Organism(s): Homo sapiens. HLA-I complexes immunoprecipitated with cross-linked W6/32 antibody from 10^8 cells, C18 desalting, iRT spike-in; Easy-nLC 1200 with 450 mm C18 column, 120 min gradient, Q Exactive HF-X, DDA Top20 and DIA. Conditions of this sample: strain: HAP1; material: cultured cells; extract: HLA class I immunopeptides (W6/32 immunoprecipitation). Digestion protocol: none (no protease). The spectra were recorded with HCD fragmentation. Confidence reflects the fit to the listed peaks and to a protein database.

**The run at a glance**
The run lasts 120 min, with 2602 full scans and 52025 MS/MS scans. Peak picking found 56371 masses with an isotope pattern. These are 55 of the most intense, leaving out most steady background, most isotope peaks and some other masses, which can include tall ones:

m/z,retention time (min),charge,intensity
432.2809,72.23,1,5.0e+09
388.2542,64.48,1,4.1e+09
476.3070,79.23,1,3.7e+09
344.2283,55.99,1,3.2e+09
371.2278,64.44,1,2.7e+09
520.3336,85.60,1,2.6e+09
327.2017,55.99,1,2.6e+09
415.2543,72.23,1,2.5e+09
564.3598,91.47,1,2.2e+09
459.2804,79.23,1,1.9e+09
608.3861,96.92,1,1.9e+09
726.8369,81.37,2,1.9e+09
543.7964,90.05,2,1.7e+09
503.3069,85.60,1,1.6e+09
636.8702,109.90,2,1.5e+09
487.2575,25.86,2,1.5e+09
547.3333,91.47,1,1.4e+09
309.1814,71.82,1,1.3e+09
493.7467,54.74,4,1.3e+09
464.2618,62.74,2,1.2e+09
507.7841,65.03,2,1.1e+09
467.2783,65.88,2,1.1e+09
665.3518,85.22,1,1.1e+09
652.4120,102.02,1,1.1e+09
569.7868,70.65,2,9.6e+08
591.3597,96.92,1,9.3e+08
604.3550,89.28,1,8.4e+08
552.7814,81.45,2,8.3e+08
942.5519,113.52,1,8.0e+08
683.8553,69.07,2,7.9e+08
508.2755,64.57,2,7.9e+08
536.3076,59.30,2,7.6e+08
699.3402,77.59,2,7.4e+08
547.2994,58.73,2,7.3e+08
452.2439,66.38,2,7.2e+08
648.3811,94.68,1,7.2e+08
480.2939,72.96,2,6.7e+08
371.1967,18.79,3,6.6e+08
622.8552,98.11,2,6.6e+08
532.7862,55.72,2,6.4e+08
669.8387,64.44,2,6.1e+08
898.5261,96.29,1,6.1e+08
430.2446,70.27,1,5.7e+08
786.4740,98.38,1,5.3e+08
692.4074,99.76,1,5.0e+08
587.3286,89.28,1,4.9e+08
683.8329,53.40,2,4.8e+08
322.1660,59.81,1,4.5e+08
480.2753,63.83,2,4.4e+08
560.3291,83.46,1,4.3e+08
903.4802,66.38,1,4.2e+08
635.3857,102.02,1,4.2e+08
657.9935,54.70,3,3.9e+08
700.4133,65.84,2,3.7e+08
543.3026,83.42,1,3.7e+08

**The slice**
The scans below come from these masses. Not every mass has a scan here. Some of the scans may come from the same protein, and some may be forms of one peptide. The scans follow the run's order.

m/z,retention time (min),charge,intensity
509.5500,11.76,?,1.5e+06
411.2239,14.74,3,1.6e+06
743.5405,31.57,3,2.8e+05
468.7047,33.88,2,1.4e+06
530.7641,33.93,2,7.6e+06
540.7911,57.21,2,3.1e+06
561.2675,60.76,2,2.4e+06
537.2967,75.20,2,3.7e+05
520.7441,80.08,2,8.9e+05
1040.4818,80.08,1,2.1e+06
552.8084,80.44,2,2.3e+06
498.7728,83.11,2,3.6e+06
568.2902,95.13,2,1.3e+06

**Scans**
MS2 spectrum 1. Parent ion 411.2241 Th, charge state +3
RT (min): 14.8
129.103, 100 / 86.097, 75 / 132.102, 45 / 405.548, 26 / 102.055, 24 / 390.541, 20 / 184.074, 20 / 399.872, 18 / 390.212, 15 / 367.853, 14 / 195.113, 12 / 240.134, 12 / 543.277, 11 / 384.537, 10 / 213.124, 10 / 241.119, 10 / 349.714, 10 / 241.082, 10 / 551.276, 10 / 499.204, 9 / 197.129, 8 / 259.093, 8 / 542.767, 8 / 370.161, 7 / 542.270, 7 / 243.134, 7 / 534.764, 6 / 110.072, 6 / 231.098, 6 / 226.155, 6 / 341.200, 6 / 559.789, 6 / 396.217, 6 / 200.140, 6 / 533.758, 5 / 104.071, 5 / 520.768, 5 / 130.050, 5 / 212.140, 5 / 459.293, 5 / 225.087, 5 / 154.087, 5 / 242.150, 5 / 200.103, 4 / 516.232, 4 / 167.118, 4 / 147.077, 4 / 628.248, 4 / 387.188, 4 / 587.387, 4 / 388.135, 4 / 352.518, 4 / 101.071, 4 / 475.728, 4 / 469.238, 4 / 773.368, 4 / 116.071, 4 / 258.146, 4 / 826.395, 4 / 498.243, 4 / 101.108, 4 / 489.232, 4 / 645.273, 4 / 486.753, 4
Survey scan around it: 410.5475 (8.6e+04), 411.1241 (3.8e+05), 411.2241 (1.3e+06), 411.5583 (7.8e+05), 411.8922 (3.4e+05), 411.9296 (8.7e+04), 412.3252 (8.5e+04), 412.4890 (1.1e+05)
Top candidate: KEEEEKKAQL
Match probability: 99%
From: Cytoskeleton-associated protein 2-like (CKAP2L, Q8IYA6)
Fragment matches:
129.103, 100 = unknown / 86.097, 75 = imm L/I / 132.102, 45 = y1 / 405.548, 26 = prec-NH3+++ / 102.055, 24 = imm E / 390.541, 20 = unknown / 184.074, 20 = unknown / 399.872, 18 = unknown / 390.212, 15 = unknown / 367.853, 14 = unknown / 195.113, 12 = unknown / 240.134, 12 = b2-H2O / 543.277, 11 = y9-H2O++ / 384.537, 10 = unknown / 213.124, 10 = unknown / 241.119, 10 = b2-NH3 / 349.714, 10 = y6-H2O++ / 241.082, 10 = unknown / 551.276, 10 = unknown / 499.204, 9 = b4-NH3 / 197.129, 8 = unknown / 259.093, 8 = unknown / 542.767, 8 = b9-NH3++ isotope / 370.161, 7 = b3-NH3 / 542.270, 7 = b9-NH3++ / 243.134, 7 = y2-NH3 / 534.764, 6 = unknown / 110.072, 6 = unknown / 231.098, 6 = unknown / 226.155, 6 = unknown / 341.200, 6 = unknown / 559.789, 6 = unknown / 396.217, 6 = unknown / 200.140, 6 = unknown / 533.758, 5 = unknown / 104.071, 5 = unknown / 520.768, 5 = unknown / 130.050, 5 = unknown / 212.140, 5 = unknown / 459.293, 5 = y4 / 225.087, 5 = unknown / 154.087, 5 = unknown / 242.150, 5 = y2-H2O / 200.103, 4 = unknown / 516.232, 4 = b4 / 167.118, 4 = unknown / 147.077, 4 = unknown / 628.248, 4 = b5-NH3 / 387.188, 4 = b3 / 587.387, 4 = y5 / 388.135, 4 = EEE internal / 352.518, 4 = unknown / 101.071, 4 = imm Q / 475.728, 4 = unknown / 469.238, 4 = unknown / 773.368, 4 = b6 / 116.071, 4 = unknown / 258.146, 4 = b2 / 826.395, 4 = unknown / 498.243, 4 = unknown / 101.108, 4 = a1 / 489.232, 4 = unknown / 645.273, 4 = b5 / 486.753, 4 = b8++

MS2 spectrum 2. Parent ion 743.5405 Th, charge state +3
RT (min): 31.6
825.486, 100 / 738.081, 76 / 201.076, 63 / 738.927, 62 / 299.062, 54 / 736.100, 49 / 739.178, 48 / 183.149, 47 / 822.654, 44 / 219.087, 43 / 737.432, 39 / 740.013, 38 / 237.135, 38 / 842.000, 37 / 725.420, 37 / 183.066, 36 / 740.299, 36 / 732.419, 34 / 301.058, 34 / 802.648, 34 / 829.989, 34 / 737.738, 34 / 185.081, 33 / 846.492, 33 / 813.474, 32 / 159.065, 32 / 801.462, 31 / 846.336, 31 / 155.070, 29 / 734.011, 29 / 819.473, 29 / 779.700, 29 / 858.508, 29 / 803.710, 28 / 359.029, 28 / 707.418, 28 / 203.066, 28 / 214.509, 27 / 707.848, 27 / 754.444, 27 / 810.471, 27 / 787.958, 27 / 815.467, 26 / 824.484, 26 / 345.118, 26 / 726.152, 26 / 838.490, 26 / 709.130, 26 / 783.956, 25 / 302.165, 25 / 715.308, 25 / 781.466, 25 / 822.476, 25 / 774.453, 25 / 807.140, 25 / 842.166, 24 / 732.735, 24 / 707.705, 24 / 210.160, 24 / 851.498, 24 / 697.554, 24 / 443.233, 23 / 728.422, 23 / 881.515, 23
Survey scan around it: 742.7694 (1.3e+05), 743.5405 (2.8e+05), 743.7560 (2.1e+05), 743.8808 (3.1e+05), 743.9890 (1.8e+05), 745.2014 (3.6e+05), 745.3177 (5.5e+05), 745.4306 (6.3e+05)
Top candidate: unidentified

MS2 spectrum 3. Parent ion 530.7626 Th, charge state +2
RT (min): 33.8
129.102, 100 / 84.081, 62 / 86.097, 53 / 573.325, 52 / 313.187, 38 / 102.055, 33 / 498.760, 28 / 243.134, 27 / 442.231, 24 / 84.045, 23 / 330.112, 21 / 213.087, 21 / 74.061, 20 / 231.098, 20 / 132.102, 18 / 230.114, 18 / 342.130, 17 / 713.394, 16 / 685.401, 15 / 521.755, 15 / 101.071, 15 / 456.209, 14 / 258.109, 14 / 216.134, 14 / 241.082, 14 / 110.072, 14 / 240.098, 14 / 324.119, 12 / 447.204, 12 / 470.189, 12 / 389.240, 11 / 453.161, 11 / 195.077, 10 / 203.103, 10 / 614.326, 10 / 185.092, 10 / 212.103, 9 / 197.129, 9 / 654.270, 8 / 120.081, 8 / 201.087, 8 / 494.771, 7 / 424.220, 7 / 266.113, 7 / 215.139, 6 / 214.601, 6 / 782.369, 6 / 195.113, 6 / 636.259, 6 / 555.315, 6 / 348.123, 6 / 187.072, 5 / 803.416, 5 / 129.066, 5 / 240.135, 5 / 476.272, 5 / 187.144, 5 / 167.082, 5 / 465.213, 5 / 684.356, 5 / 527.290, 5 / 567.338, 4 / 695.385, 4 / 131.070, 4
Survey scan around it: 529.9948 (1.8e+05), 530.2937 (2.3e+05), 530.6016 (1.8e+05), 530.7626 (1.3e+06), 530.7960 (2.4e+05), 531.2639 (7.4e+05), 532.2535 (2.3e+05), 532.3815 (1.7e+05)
Top candidate: QETEPSKEL
Match probability: 99%
From: Cell cycle progression protein 1 (CCPG1, Q9ULG6)
Fragment matches:
129.102, 100 = unknown / 84.081, 62 = imm K-NH3 / 86.097, 53 = imm L/I / 573.325, 52 = y5 / 313.187, 38 = PSK internal / 102.055, 33 = imm E / 498.760, 28 = unknown / 243.134, 27 = y2-H2O / 442.231, 24 = EPSK internal / 84.045, 23 = imm E-H2O / 330.112, 21 = unknown / 213.087, 21 = unknown / 74.061, 20 = imm T / 231.098, 20 = unknown / 132.102, 18 = y1 / 230.114, 18 = a2 / 342.130, 17 = b3-NH3 / 713.394, 16 = unknown / 685.401, 15 = unknown / 521.755, 15 = prec-H2O++ / 101.071, 15 = a1 / 456.209, 14 = b8-H2O++ / 258.109, 14 = b2 / 216.134, 14 = unknown / 241.082, 14 = b2-NH3 / 110.072, 14 = unknown / 240.098, 14 = b2-H2O / 324.119, 12 = unknown / 447.204, 12 = unknown / 470.189, 12 = b4-H2O / 389.240, 11 = y3 / 453.161, 11 = unknown / 195.077, 10 = unknown / 203.103, 10 = unknown / 614.326, 10 = unknown / 185.092, 10 = unknown / 212.103, 9 = unknown / 197.129, 9 = unknown / 654.270, 8 = b6-H2O / 120.081, 8 = unknown / 201.087, 8 = unknown / 494.771, 7 = unknown / 424.220, 7 = unknown / 266.113, 7 = unknown / 215.139, 6 = unknown / 214.601, 6 = unknown / 782.369, 6 = b7-H2O / 195.113, 6 = unknown / 636.259, 6 = unknown / 555.315, 6 = y5-H2O / 348.123, 6 = unknown / 187.072, 5 = unknown / 803.416, 5 = y7 / 129.066, 5 = unknown / 240.135, 5 = unknown / 476.272, 5 = y4 / 187.144, 5 = unknown / 167.082, 5 = unknown / 465.213, 5 = b8++ / 684.356, 5 = y6-H2O / 527.290, 5 = unknown / 567.338, 4 = unknown / 695.385, 4 = unknown / 131.070, 4 = unknown

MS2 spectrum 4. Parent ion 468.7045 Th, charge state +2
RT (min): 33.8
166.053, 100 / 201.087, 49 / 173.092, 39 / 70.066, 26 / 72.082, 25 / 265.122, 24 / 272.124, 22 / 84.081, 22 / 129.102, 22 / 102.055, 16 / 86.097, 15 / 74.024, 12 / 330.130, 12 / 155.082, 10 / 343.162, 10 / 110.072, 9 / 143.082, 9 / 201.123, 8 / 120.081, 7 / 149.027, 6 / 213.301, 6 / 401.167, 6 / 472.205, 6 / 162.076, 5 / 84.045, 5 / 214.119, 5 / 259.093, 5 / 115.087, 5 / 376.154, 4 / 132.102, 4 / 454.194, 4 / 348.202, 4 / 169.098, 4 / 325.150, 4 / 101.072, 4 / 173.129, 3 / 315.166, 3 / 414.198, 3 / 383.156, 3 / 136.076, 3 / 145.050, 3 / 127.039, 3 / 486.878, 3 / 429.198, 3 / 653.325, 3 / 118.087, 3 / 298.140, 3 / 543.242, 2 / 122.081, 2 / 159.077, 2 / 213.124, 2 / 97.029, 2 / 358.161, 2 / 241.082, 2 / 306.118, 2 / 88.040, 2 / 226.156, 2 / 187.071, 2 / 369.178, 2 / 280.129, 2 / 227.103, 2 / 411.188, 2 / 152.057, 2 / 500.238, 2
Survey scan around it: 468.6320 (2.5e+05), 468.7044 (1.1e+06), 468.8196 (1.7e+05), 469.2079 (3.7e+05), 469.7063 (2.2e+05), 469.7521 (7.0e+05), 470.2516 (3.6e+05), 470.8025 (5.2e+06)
Top candidate: AEAAAEEVM(+15.99)
Match probability: 99%
From: Nucleosome assembly protein 1-like 5 (NAP1L5, Q96NT1)
Fragment matches:
166.053, 100 = y1 / 201.087, 49 = b2 / 173.092, 39 = a2 / 70.066, 26 = unknown / 72.082, 25 = imm V / 265.122, 24 = y2 / 272.124, 22 = b3 / 84.081, 22 = unknown / 129.102, 22 = unknown / 102.055, 16 = imm E / 86.097, 15 = unknown / 74.024, 12 = unknown / 330.130, 12 = AEE internal / 155.082, 10 = unknown / 343.162, 10 = b4 / 110.072, 9 = unknown / 143.082, 9 = AA internal / 201.123, 8 = y2-CH4SO / 120.081, 7 = unknown / 149.027, 6 = unknown / 213.301, 6 = unknown / 401.167, 6 = AAEE internal / 472.205, 6 = unknown / 162.076, 5 = unknown / 84.045, 5 = imm E-H2O / 214.119, 5 = AAA internal / 259.093, 5 = EE internal / 115.087, 5 = AA-CO internal / 376.154, 4 = y3-H2O / 132.102, 4 = unknown / 454.194, 4 = unknown / 348.202, 4 = unknown / 169.098, 4 = unknown / 325.150, 4 = b4-H2O / 101.072, 4 = unknown / 173.129, 3 = unknown / 315.166, 3 = a4 / 414.198, 3 = b5 / 383.156, 3 = unknown / 136.076, 3 = unknown / 145.050, 3 = unknown / 127.039, 3 = unknown / 486.878, 3 = unknown / 429.198, 3 = AEEV internal / 653.325, 3 = unknown / 118.087, 3 = unknown / 298.140, 3 = unknown / 543.242, 2 = b6 / 122.081, 2 = unknown / 159.077, 2 = unknown / 213.124, 2 = unknown / 97.029, 2 = unknown / 358.161, 2 = EEV internal / 241.082, 2 = EE-H2O internal / 306.118, 2 = unknown / 88.040, 2 = unknown / 226.156, 2 = unknown / 187.071, 2 = unknown / 369.178, 2 = unknown / 280.129, 2 = unknown / 227.103, 2 = unknown / 411.188, 2 = unknown / 152.057, 2 = unknown / 500.238, 2 = unknown

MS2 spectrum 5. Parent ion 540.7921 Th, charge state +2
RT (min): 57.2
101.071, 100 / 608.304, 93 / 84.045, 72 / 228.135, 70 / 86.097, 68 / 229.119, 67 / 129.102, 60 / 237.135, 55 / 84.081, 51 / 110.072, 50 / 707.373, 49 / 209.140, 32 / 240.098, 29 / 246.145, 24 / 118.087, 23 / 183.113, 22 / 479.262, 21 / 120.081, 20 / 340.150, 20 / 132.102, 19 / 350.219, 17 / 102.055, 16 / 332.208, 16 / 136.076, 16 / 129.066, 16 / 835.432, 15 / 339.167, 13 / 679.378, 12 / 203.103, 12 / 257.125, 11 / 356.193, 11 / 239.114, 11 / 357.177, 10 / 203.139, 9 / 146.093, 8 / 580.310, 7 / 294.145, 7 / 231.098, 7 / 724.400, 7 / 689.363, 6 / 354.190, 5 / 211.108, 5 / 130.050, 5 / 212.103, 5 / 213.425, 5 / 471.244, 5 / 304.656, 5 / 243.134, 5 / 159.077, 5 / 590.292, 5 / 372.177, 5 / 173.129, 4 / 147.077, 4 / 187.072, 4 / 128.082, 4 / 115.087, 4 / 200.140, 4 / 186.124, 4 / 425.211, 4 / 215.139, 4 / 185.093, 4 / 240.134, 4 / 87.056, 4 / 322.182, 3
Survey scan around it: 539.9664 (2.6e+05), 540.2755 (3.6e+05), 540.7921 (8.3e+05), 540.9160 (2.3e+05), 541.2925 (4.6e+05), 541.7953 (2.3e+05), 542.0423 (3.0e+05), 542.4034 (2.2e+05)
Top candidate: HVLEEVQQV
Match probability: 99%
From: Cytoskeleton-associated protein 4 (CKAP4, Q07065)
Fragment matches:
101.071, 100 = imm Q / 608.304, 93 = b5 / 84.045, 72 = imm E-H2O / 228.135, 70 = y2-H2O / 86.097, 68 = imm L/I / 229.119, 67 = y2-NH3 / 129.102, 60 = unknown / 237.135, 55 = b2 / 84.081, 51 = unknown / 110.072, 50 = imm H / 707.373, 49 = b6 / 209.140, 32 = a2 / 240.098, 29 = unknown / 246.145, 24 = y2 / 118.087, 23 = y1 / 183.113, 22 = unknown / 479.262, 21 = b4 / 120.081, 20 = unknown / 340.150, 20 = unknown / 132.102, 19 = unknown / 350.219, 17 = b3 / 102.055, 16 = imm E / 332.208, 16 = b3-H2O / 136.076, 16 = unknown / 129.066, 16 = unknown / 835.432, 15 = b7 / 339.167, 13 = unknown / 679.378, 12 = a6 / 203.103, 12 = unknown / 257.125, 11 = QQ internal / 356.193, 11 = y3-H2O / 239.114, 11 = unknown / 357.177, 10 = y3-NH3 / 203.139, 9 = unknown / 146.093, 8 = unknown / 580.310, 7 = a5 / 294.145, 7 = unknown / 231.098, 7 = unknown / 724.400, 7 = unknown / 689.363, 6 = b6-H2O / 354.190, 5 = b6++ / 211.108, 5 = unknown / 130.050, 5 = unknown / 212.103, 5 = unknown / 213.425, 5 = unknown / 471.244, 5 = VLEE internal / 304.656, 5 = b5++ / 243.134, 5 = LE internal / 159.077, 5 = unknown / 590.292, 5 = b5-H2O / 372.177, 5 = LEE internal / 173.129, 4 = unknown / 147.077, 4 = unknown / 187.072, 4 = unknown / 128.082, 4 = unknown / 115.087, 4 = unknown / 200.140, 4 = unknown / 186.124, 4 = unknown / 425.211, 4 = unknown / 215.139, 4 = LE-CO internal / 185.093, 4 = unknown / 240.134, 4 = b4++ / 87.056, 4 = unknown / 322.182, 3 = unknown

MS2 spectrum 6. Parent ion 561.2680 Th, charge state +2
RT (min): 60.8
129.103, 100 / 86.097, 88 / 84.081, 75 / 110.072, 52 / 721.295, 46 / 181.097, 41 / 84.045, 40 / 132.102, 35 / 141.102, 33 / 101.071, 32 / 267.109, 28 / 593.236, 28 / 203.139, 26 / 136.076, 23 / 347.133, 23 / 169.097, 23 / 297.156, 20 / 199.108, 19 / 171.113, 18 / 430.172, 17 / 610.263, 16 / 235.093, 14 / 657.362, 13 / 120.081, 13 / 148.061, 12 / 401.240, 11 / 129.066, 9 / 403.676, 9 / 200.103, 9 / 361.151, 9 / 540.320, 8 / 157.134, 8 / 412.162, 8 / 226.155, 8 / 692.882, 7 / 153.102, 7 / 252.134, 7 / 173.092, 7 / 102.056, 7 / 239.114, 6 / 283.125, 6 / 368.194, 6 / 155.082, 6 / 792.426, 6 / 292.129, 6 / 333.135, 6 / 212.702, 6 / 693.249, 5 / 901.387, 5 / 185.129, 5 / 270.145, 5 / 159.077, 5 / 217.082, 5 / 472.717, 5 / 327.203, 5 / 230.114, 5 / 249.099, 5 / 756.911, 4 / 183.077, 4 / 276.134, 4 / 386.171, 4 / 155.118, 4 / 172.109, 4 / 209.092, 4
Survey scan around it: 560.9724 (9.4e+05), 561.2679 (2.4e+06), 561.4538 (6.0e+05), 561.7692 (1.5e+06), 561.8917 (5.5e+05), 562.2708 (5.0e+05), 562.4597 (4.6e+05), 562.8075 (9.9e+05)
Top candidate: HEYYQPTAL
Match probability: 99%
From: Pleckstrin homology domain-containing family M member 1 (PLEKHM1, Q9Y4G2)
Fragment matches:
129.103, 100 = unknown / 86.097, 88 = imm L/I / 84.081, 75 = unknown / 110.072, 52 = imm H / 721.295, 46 = b5 / 181.097, 41 = unknown / 84.045, 40 = imm E-H2O / 132.102, 35 = y1 / 141.102, 33 = unknown / 101.071, 32 = imm Q / 267.109, 28 = b2 / 593.236, 28 = b4 / 203.139, 26 = y2 / 136.076, 23 = imm Y / 347.133, 23 = unknown / 169.097, 23 = unknown / 297.156, 20 = unknown / 199.108, 19 = unknown / 171.113, 18 = unknown / 430.172, 17 = b3 / 610.263, 16 = unknown / 235.093, 14 = unknown / 657.362, 13 = unknown / 120.081, 13 = unknown / 148.061, 12 = unknown / 401.240, 11 = y4 / 129.066, 9 = unknown / 403.676, 9 = unknown / 200.103, 9 = unknown / 361.151, 9 = b5++ / 540.320, 8 = unknown / 157.134, 8 = unknown / 412.162, 8 = b3-H2O / 226.155, 8 = unknown / 692.882, 7 = unknown / 153.102, 7 = unknown / 252.134, 7 = PTA-H2O internal / 173.092, 7 = unknown / 102.056, 7 = imm E / 239.114, 6 = a2 / 283.125, 6 = unknown / 368.194, 6 = unknown / 155.082, 6 = unknown / 792.426, 6 = unknown / 292.129, 6 = unknown / 333.135, 6 = unknown / 212.702, 6 = unknown / 693.249, 5 = unknown / 901.387, 5 = b7-H2O / 185.129, 5 = y2-H2O / 270.145, 5 = PTA internal / 159.077, 5 = unknown / 217.082, 5 = unknown / 472.717, 5 = unknown / 327.203, 5 = unknown / 230.114, 5 = unknown / 249.099, 5 = b2-H2O / 756.911, 4 = unknown / 183.077, 4 = unknown / 276.134, 4 = unknown / 386.171, 4 = unknown / 155.118, 4 = unknown / 172.109, 4 = unknown / 209.092, 4 = unknown

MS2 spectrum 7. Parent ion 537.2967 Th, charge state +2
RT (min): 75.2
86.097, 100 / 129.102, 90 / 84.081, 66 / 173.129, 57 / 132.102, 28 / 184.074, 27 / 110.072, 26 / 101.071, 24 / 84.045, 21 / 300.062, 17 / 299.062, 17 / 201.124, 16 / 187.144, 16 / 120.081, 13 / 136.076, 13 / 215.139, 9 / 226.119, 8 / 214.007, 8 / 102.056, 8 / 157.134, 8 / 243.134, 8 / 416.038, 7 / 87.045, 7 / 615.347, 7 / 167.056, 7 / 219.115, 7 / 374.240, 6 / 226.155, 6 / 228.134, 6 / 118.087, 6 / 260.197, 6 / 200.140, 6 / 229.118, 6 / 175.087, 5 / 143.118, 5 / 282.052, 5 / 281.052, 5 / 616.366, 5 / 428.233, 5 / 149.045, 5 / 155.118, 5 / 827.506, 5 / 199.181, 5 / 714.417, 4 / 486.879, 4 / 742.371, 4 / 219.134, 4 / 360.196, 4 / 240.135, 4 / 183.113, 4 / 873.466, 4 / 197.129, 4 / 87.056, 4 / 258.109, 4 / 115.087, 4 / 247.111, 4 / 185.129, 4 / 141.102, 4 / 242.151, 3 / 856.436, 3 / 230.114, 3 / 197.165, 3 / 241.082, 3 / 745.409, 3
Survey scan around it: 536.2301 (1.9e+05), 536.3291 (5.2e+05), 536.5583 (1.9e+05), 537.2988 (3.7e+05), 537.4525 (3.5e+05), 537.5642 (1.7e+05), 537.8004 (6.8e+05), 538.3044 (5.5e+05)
Top candidate: SLQEELNKL
Match probability: 99%
From: Cell cycle progression protein 1 (CCPG1, Q9ULG6)
Fragment matches:
86.097, 100 = imm L/I / 129.102, 90 = unknown / 84.081, 66 = imm K-NH3 / 173.129, 57 = a2 / 132.102, 28 = y1 / 184.074, 27 = unknown / 110.072, 26 = unknown / 101.071, 24 = imm Q / 84.045, 21 = imm E-H2O / 300.062, 17 = unknown / 299.062, 17 = unknown / 201.124, 16 = b2 / 187.144, 16 = unknown / 120.081, 13 = unknown / 136.076, 13 = unknown / 215.139, 9 = unknown / 226.119, 8 = unknown / 214.007, 8 = unknown / 102.056, 8 = imm E / 157.134, 8 = unknown / 243.134, 8 = unknown / 416.038, 7 = unknown / 87.045, 7 = unknown / 615.347, 7 = unknown / 167.056, 7 = unknown / 219.115, 7 = unknown / 374.240, 6 = y3 / 226.155, 6 = unknown / 228.134, 6 = unknown / 118.087, 6 = unknown / 260.197, 6 = y2 / 200.140, 6 = unknown / 229.118, 6 = unknown / 175.087, 5 = unknown / 143.118, 5 = unknown / 282.052, 5 = unknown / 281.052, 5 = unknown / 616.366, 5 = y5 / 428.233, 5 = y7-H2O++ / 149.045, 5 = unknown / 155.118, 5 = unknown / 827.506, 5 = unknown / 199.181, 5 = unknown / 714.417, 4 = unknown / 486.879, 4 = unknown / 742.371, 4 = unknown / 219.134, 4 = unknown / 360.196, 4 = unknown / 240.135, 4 = unknown / 183.113, 4 = b2-H2O / 873.466, 4 = y7 / 197.129, 4 = unknown / 87.056, 4 = imm N / 258.109, 4 = unknown / 115.087, 4 = unknown / 247.111, 4 = unknown / 185.129, 4 = unknown / 141.102, 4 = unknown / 242.151, 3 = unknown / 856.436, 3 = y7-NH3 / 230.114, 3 = unknown / 197.165, 3 = unknown / 241.082, 3 = unknown / 745.409, 3 = y6

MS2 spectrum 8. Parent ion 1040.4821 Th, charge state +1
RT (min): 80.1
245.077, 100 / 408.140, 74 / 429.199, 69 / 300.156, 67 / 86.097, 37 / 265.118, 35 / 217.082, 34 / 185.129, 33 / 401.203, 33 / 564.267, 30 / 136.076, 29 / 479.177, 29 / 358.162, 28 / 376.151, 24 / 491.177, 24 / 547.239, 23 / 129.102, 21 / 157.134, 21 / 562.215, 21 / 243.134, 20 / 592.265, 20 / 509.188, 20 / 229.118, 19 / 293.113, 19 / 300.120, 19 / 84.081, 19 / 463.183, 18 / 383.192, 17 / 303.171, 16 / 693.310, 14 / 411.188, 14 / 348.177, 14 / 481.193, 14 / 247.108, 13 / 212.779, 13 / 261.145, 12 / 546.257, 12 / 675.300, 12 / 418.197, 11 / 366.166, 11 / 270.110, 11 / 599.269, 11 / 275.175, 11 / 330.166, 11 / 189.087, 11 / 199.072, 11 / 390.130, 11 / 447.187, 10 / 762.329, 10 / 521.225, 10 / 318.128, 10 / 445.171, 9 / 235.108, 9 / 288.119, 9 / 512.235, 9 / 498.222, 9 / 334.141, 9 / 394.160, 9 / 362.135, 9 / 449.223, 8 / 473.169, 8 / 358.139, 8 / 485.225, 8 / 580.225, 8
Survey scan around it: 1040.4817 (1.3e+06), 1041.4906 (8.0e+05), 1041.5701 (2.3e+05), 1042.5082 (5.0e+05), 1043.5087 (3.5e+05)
Top candidate: ALDEYTSEL
Match probability: 99%
From: Inositol-3-phosphate synthase 1 (ISYNA1, Q9NPH2)
Fragment matches:
245.077, 100 = unknown / 408.140, 74 = DEY internal / 429.199, 69 = b4 / 300.156, 67 = b3 / 86.097, 37 = imm L/I / 265.118, 35 = unknown / 217.082, 34 = unknown / 185.129, 33 = b2 / 401.203, 33 = a4 / 564.267, 30 = a5 / 136.076, 29 = imm Y / 479.177, 29 = unknown / 358.162, 28 = LDE internal / 376.151, 24 = EYT-H2O internal / 491.177, 24 = unknown / 547.239, 23 = unknown / 129.102, 21 = unknown / 157.134, 21 = a2 / 562.215, 21 = unknown / 243.134, 20 = y2-H2O / 592.265, 20 = b5 / 509.188, 20 = DEYT internal / 229.118, 19 = unknown / 293.113, 19 = unknown / 300.120, 19 = TSE-H2O internal / 84.081, 19 = unknown / 463.183, 18 = unknown / 383.192, 17 = unknown / 303.171, 16 = unknown / 693.310, 14 = b6 / 411.188, 14 = b4-H2O / 348.177, 14 = y3 / 481.193, 14 = EYTS internal / 247.108, 13 = unknown / 212.779, 13 = unknown / 261.145, 12 = y2 / 546.257, 12 = unknown / 675.300, 12 = b6-H2O / 418.197, 11 = unknown / 366.166, 11 = unknown / 270.110, 11 = unknown / 599.269, 11 = unknown / 275.175, 11 = unknown / 330.166, 11 = y3-H2O / 189.087, 11 = unknown / 199.072, 11 = unknown / 390.130, 11 = DEY-H2O internal / 447.187, 10 = unknown / 762.329, 10 = b7-H2O / 521.225, 10 = LDEY internal / 318.128, 10 = TSE internal / 445.171, 9 = unknown / 235.108, 9 = unknown / 288.119, 9 = unknown / 512.235, 9 = unknown / 498.222, 9 = unknown / 334.141, 9 = unknown / 394.160, 9 = EYT internal / 362.135, 9 = unknown / 449.223, 8 = y4 / 473.169, 8 = unknown / 358.139, 8 = unknown / 485.225, 8 = unknown / 580.225, 8 = unknown

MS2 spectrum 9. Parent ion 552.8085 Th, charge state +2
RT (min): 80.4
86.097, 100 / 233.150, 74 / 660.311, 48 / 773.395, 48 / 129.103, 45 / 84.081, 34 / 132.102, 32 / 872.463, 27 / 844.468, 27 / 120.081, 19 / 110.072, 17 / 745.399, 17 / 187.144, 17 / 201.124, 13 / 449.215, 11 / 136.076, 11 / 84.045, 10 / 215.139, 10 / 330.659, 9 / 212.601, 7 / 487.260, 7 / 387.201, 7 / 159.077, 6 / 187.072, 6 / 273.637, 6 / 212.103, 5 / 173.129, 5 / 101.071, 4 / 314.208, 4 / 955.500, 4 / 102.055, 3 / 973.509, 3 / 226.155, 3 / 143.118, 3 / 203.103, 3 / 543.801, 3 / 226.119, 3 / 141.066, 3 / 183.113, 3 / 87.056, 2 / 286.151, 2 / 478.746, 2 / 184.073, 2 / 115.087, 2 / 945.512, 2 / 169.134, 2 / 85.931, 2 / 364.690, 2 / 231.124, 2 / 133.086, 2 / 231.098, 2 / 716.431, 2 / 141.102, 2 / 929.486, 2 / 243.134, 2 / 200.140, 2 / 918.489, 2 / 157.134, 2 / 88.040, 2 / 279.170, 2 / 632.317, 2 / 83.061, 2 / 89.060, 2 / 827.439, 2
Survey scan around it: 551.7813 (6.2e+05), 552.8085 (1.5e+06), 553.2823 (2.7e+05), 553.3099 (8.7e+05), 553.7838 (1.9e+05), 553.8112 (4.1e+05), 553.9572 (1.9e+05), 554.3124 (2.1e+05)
Top candidate: REYPNLVTI
Match probability: 99%
From: Sp110 nuclear body protein (SP110, Q9HB58)
Fragment matches:
86.097, 100 = imm L/I / 233.150, 74 = y2 / 660.311, 48 = b5 / 773.395, 48 = b6 / 129.103, 45 = unknown / 84.081, 34 = unknown / 132.102, 32 = y1 / 872.463, 27 = b7 / 844.468, 27 = a7 / 120.081, 19 = unknown / 110.072, 17 = unknown / 745.399, 17 = a6 / 187.144, 17 = unknown / 201.124, 13 = VT internal / 449.215, 11 = b3 / 136.076, 11 = imm Y / 84.045, 10 = imm E-H2O / 215.139, 10 = y2-H2O / 330.659, 9 = b5++ / 212.601, 7 = unknown / 487.260, 7 = b8++ / 387.201, 7 = b6++ / 159.077, 6 = unknown / 187.072, 6 = unknown / 273.637, 6 = b4++ / 212.103, 5 = PN internal / 173.129, 5 = VT-CO internal / 101.071, 4 = unknown / 314.208, 4 = y3-H2O / 955.500, 4 = b8-H2O / 102.055, 3 = imm E / 973.509, 3 = b8 / 226.155, 3 = unknown / 143.118, 3 = unknown / 203.103, 3 = unknown / 543.801, 3 = prec-H2O++ / 226.119, 3 = unknown / 141.066, 3 = unknown / 183.113, 3 = VT-H2O internal / 87.056, 2 = imm N / 286.151, 2 = b2 / 478.746, 2 = b8-NH3++ / 184.073, 2 = unknown / 115.087, 2 = unknown / 945.512, 2 = a8 / 169.134, 2 = unknown / 85.931, 2 = unknown / 364.690, 2 = unknown / 231.124, 2 = unknown / 133.086, 2 = unknown / 231.098, 2 = unknown / 716.431, 2 = unknown / 141.102, 2 = unknown / 929.486, 2 = unknown / 243.134, 2 = unknown / 200.140, 2 = unknown / 918.489, 2 = unknown / 157.134, 2 = unknown / 88.040, 2 = unknown / 279.170, 2 = unknown / 632.317, 2 = a5 / 83.061, 2 = unknown / 89.060, 2 = unknown / 827.439, 2 = unknown

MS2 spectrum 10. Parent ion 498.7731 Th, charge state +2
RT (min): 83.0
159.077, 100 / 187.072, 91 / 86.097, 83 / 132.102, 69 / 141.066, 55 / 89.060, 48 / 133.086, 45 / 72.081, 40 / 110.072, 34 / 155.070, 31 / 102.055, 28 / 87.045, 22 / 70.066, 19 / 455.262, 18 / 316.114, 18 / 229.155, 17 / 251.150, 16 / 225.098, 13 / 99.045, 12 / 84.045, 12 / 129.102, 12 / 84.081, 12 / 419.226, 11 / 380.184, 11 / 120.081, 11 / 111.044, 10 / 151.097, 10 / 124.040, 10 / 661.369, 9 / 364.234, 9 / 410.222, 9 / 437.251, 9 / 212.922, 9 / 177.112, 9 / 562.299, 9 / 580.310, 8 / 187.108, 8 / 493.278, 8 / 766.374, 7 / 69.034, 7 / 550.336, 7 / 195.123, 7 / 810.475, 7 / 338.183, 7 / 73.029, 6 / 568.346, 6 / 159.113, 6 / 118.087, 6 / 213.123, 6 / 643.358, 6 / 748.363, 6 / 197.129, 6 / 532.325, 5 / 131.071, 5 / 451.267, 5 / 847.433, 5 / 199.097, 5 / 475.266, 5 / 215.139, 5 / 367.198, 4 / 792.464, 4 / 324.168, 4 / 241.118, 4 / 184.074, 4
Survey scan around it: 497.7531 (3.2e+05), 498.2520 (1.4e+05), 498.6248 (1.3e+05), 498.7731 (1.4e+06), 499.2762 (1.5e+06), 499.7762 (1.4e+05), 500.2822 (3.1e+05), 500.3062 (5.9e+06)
Top candidate: GEELLHSVL
Match probability: 99%
From: Cap-specific mRNA (nucleoside-2'-O-)-methyltransferase 1 (CMTR1, Q8N1G2)
Fragment matches:
159.077, 100 = a2 / 187.072, 91 = b2 / 86.097, 83 = imm L/I / 132.102, 69 = y1 / 141.066, 55 = unknown / 89.060, 48 = unknown / 133.086, 45 = unknown / 72.081, 40 = imm V / 110.072, 34 = imm H / 155.070, 31 = unknown / 102.055, 28 = imm E / 87.045, 22 = unknown / 70.066, 19 = unknown / 455.262, 18 = y4 / 316.114, 18 = b3 / 229.155, 17 = unknown / 251.150, 16 = LH internal / 225.098, 13 = HS internal / 99.045, 12 = unknown / 84.045, 12 = imm E-H2O / 129.102, 12 = unknown / 84.081, 12 = unknown / 419.226, 11 = unknown / 380.184, 11 = unknown / 120.081, 11 = unknown / 111.044, 10 = unknown / 151.097, 10 = unknown / 124.040, 10 = unknown / 661.369, 9 = unknown / 364.234, 9 = LLH internal / 410.222, 9 = unknown / 437.251, 9 = y4-H2O / 212.922, 9 = unknown / 177.112, 9 = unknown / 562.299, 9 = unknown / 580.310, 8 = unknown / 187.108, 8 = SV internal / 493.278, 8 = ELLH internal / 766.374, 7 = b7 / 69.034, 7 = unknown / 550.336, 7 = y5-H2O / 195.123, 7 = unknown / 810.475, 7 = y7 / 338.183, 7 = LHS internal / 73.029, 6 = unknown / 568.346, 6 = y5 / 159.113, 6 = SV-CO internal / 118.087, 6 = unknown / 213.123, 6 = unknown / 643.358, 6 = unknown / 748.363, 6 = b7-H2O / 197.129, 6 = unknown / 532.325, 5 = unknown / 131.071, 5 = unknown / 451.267, 5 = LLHS internal / 847.433, 5 = b8-H2O / 199.097, 5 = unknown / 475.266, 5 = unknown / 215.139, 5 = unknown / 367.198, 4 = unknown / 792.464, 4 = y7-H2O / 324.168, 4 = HSV internal / 241.118, 4 = unknown / 184.074, 4 = unknown

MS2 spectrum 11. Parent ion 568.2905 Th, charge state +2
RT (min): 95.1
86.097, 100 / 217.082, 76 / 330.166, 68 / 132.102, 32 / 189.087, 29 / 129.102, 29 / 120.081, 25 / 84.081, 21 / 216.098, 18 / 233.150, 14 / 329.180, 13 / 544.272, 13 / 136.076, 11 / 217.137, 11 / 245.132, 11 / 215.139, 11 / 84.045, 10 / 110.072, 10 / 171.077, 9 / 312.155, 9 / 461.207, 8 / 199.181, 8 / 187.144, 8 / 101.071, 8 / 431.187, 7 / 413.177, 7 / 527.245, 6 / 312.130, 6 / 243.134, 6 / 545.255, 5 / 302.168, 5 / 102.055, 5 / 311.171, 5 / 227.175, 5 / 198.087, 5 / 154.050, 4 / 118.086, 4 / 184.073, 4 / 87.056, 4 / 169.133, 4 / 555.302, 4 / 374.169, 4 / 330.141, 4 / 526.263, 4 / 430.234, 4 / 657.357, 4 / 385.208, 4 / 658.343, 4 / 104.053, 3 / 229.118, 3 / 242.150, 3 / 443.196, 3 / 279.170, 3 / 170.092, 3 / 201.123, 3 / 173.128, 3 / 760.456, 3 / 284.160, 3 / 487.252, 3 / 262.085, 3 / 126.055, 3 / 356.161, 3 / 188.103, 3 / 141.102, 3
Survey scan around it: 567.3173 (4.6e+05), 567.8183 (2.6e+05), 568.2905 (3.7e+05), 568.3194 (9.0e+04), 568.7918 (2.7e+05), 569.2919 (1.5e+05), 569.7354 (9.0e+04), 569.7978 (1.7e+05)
Top candidate: SELMLGGTNTL
Match probability: 99%
From: Inositol-3-phosphate synthase 1 (ISYNA1, Q9NPH2)
Fragment matches:
86.097, 100 = imm L/I / 217.082, 76 = b2 / 330.166, 68 = b3 / 132.102, 32 = y1 / 189.087, 29 = a2 / 129.102, 29 = unknown / 120.081, 25 = unknown / 84.081, 21 = unknown / 216.098, 18 = TN internal / 233.150, 14 = y2 / 329.180, 13 = y3-H2O / 544.272, 13 = y6-H2O / 136.076, 11 = unknown / 217.137, 11 = LM-CO internal / 245.132, 11 = LM internal / 215.139, 11 = y2-H2O / 84.045, 10 = imm E-H2O / 110.072, 10 = unknown / 171.077, 9 = unknown / 312.155, 9 = b3-H2O / 461.207, 8 = b4 / 199.181, 8 = unknown / 187.144, 8 = unknown / 101.071, 8 = unknown / 431.187, 7 = unknown / 413.177, 7 = unknown / 527.245, 6 = unknown / 312.130, 6 = unknown / 243.134, 6 = EL internal / 545.255, 5 = y6-NH3 / 302.168, 5 = a3 / 102.055, 5 = imm E / 311.171, 5 = unknown / 227.175, 5 = unknown / 198.087, 5 = TN-H2O internal / 154.050, 4 = unknown / 118.086, 4 = unknown / 184.073, 4 = unknown / 87.056, 4 = imm N / 169.133, 4 = unknown / 555.302, 4 = unknown / 374.169, 4 = GTNT internal / 330.141, 4 = GGTN internal / 526.263, 4 = unknown / 430.234, 4 = y4-H2O / 657.357, 4 = y7-H2O / 385.208, 4 = unknown / 658.343, 4 = y7-NH3 / 104.053, 3 = imm M / 229.118, 3 = unknown / 242.150, 3 = unknown / 443.196, 3 = b4-H2O / 279.170, 3 = unknown / 170.092, 3 = unknown / 201.123, 3 = unknown / 173.128, 3 = unknown / 760.456, 3 = unknown / 284.160, 3 = unknown / 487.252, 3 = y5-H2O / 262.085, 3 = unknown / 126.055, 3 = unknown / 356.161, 3 = unknown / 188.103, 3 = TN-CO internal / 141.102, 3 = unknown

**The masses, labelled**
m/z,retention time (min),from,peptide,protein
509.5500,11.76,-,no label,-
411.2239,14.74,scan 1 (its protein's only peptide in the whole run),KEEEEKKAQL,CKAP2L (rests on one peptide)
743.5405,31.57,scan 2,no label,-
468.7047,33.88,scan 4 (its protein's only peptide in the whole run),AEAAAEEVM(+15.99),NAP1L5 (rests on one peptide)
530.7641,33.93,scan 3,QETEPSKEL,CCPG1
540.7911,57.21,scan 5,HVLEEVQQV,CKAP4
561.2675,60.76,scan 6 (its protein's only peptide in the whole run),HEYYQPTAL,PLEKHM1 (rests on one peptide)
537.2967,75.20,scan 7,SLQEELNKL,CCPG1
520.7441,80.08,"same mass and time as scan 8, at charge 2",ALDEYTSEL,ISYNA1
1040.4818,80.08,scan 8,ALDEYTSEL,ISYNA1
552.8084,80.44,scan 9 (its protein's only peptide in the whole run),REYPNLVTI,SP110 (rests on one peptide)
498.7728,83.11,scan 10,GEELLHSVL,CMTR1
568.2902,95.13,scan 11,SELMLGGTNTL,ISYNA1

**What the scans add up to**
- Scans 3 and 7: 2 peptides of Cell cycle progression protein 1 (CCPG1, Q9ULG6). These scans cover residues 198-206 and 323-331 of its 757 residues.
- Scans 8 and 11: 2 peptides of Inositol-3-phosphate synthase 1 (ISYNA1, Q9NPH2). These scans cover residues 395-411 of its 558 residues.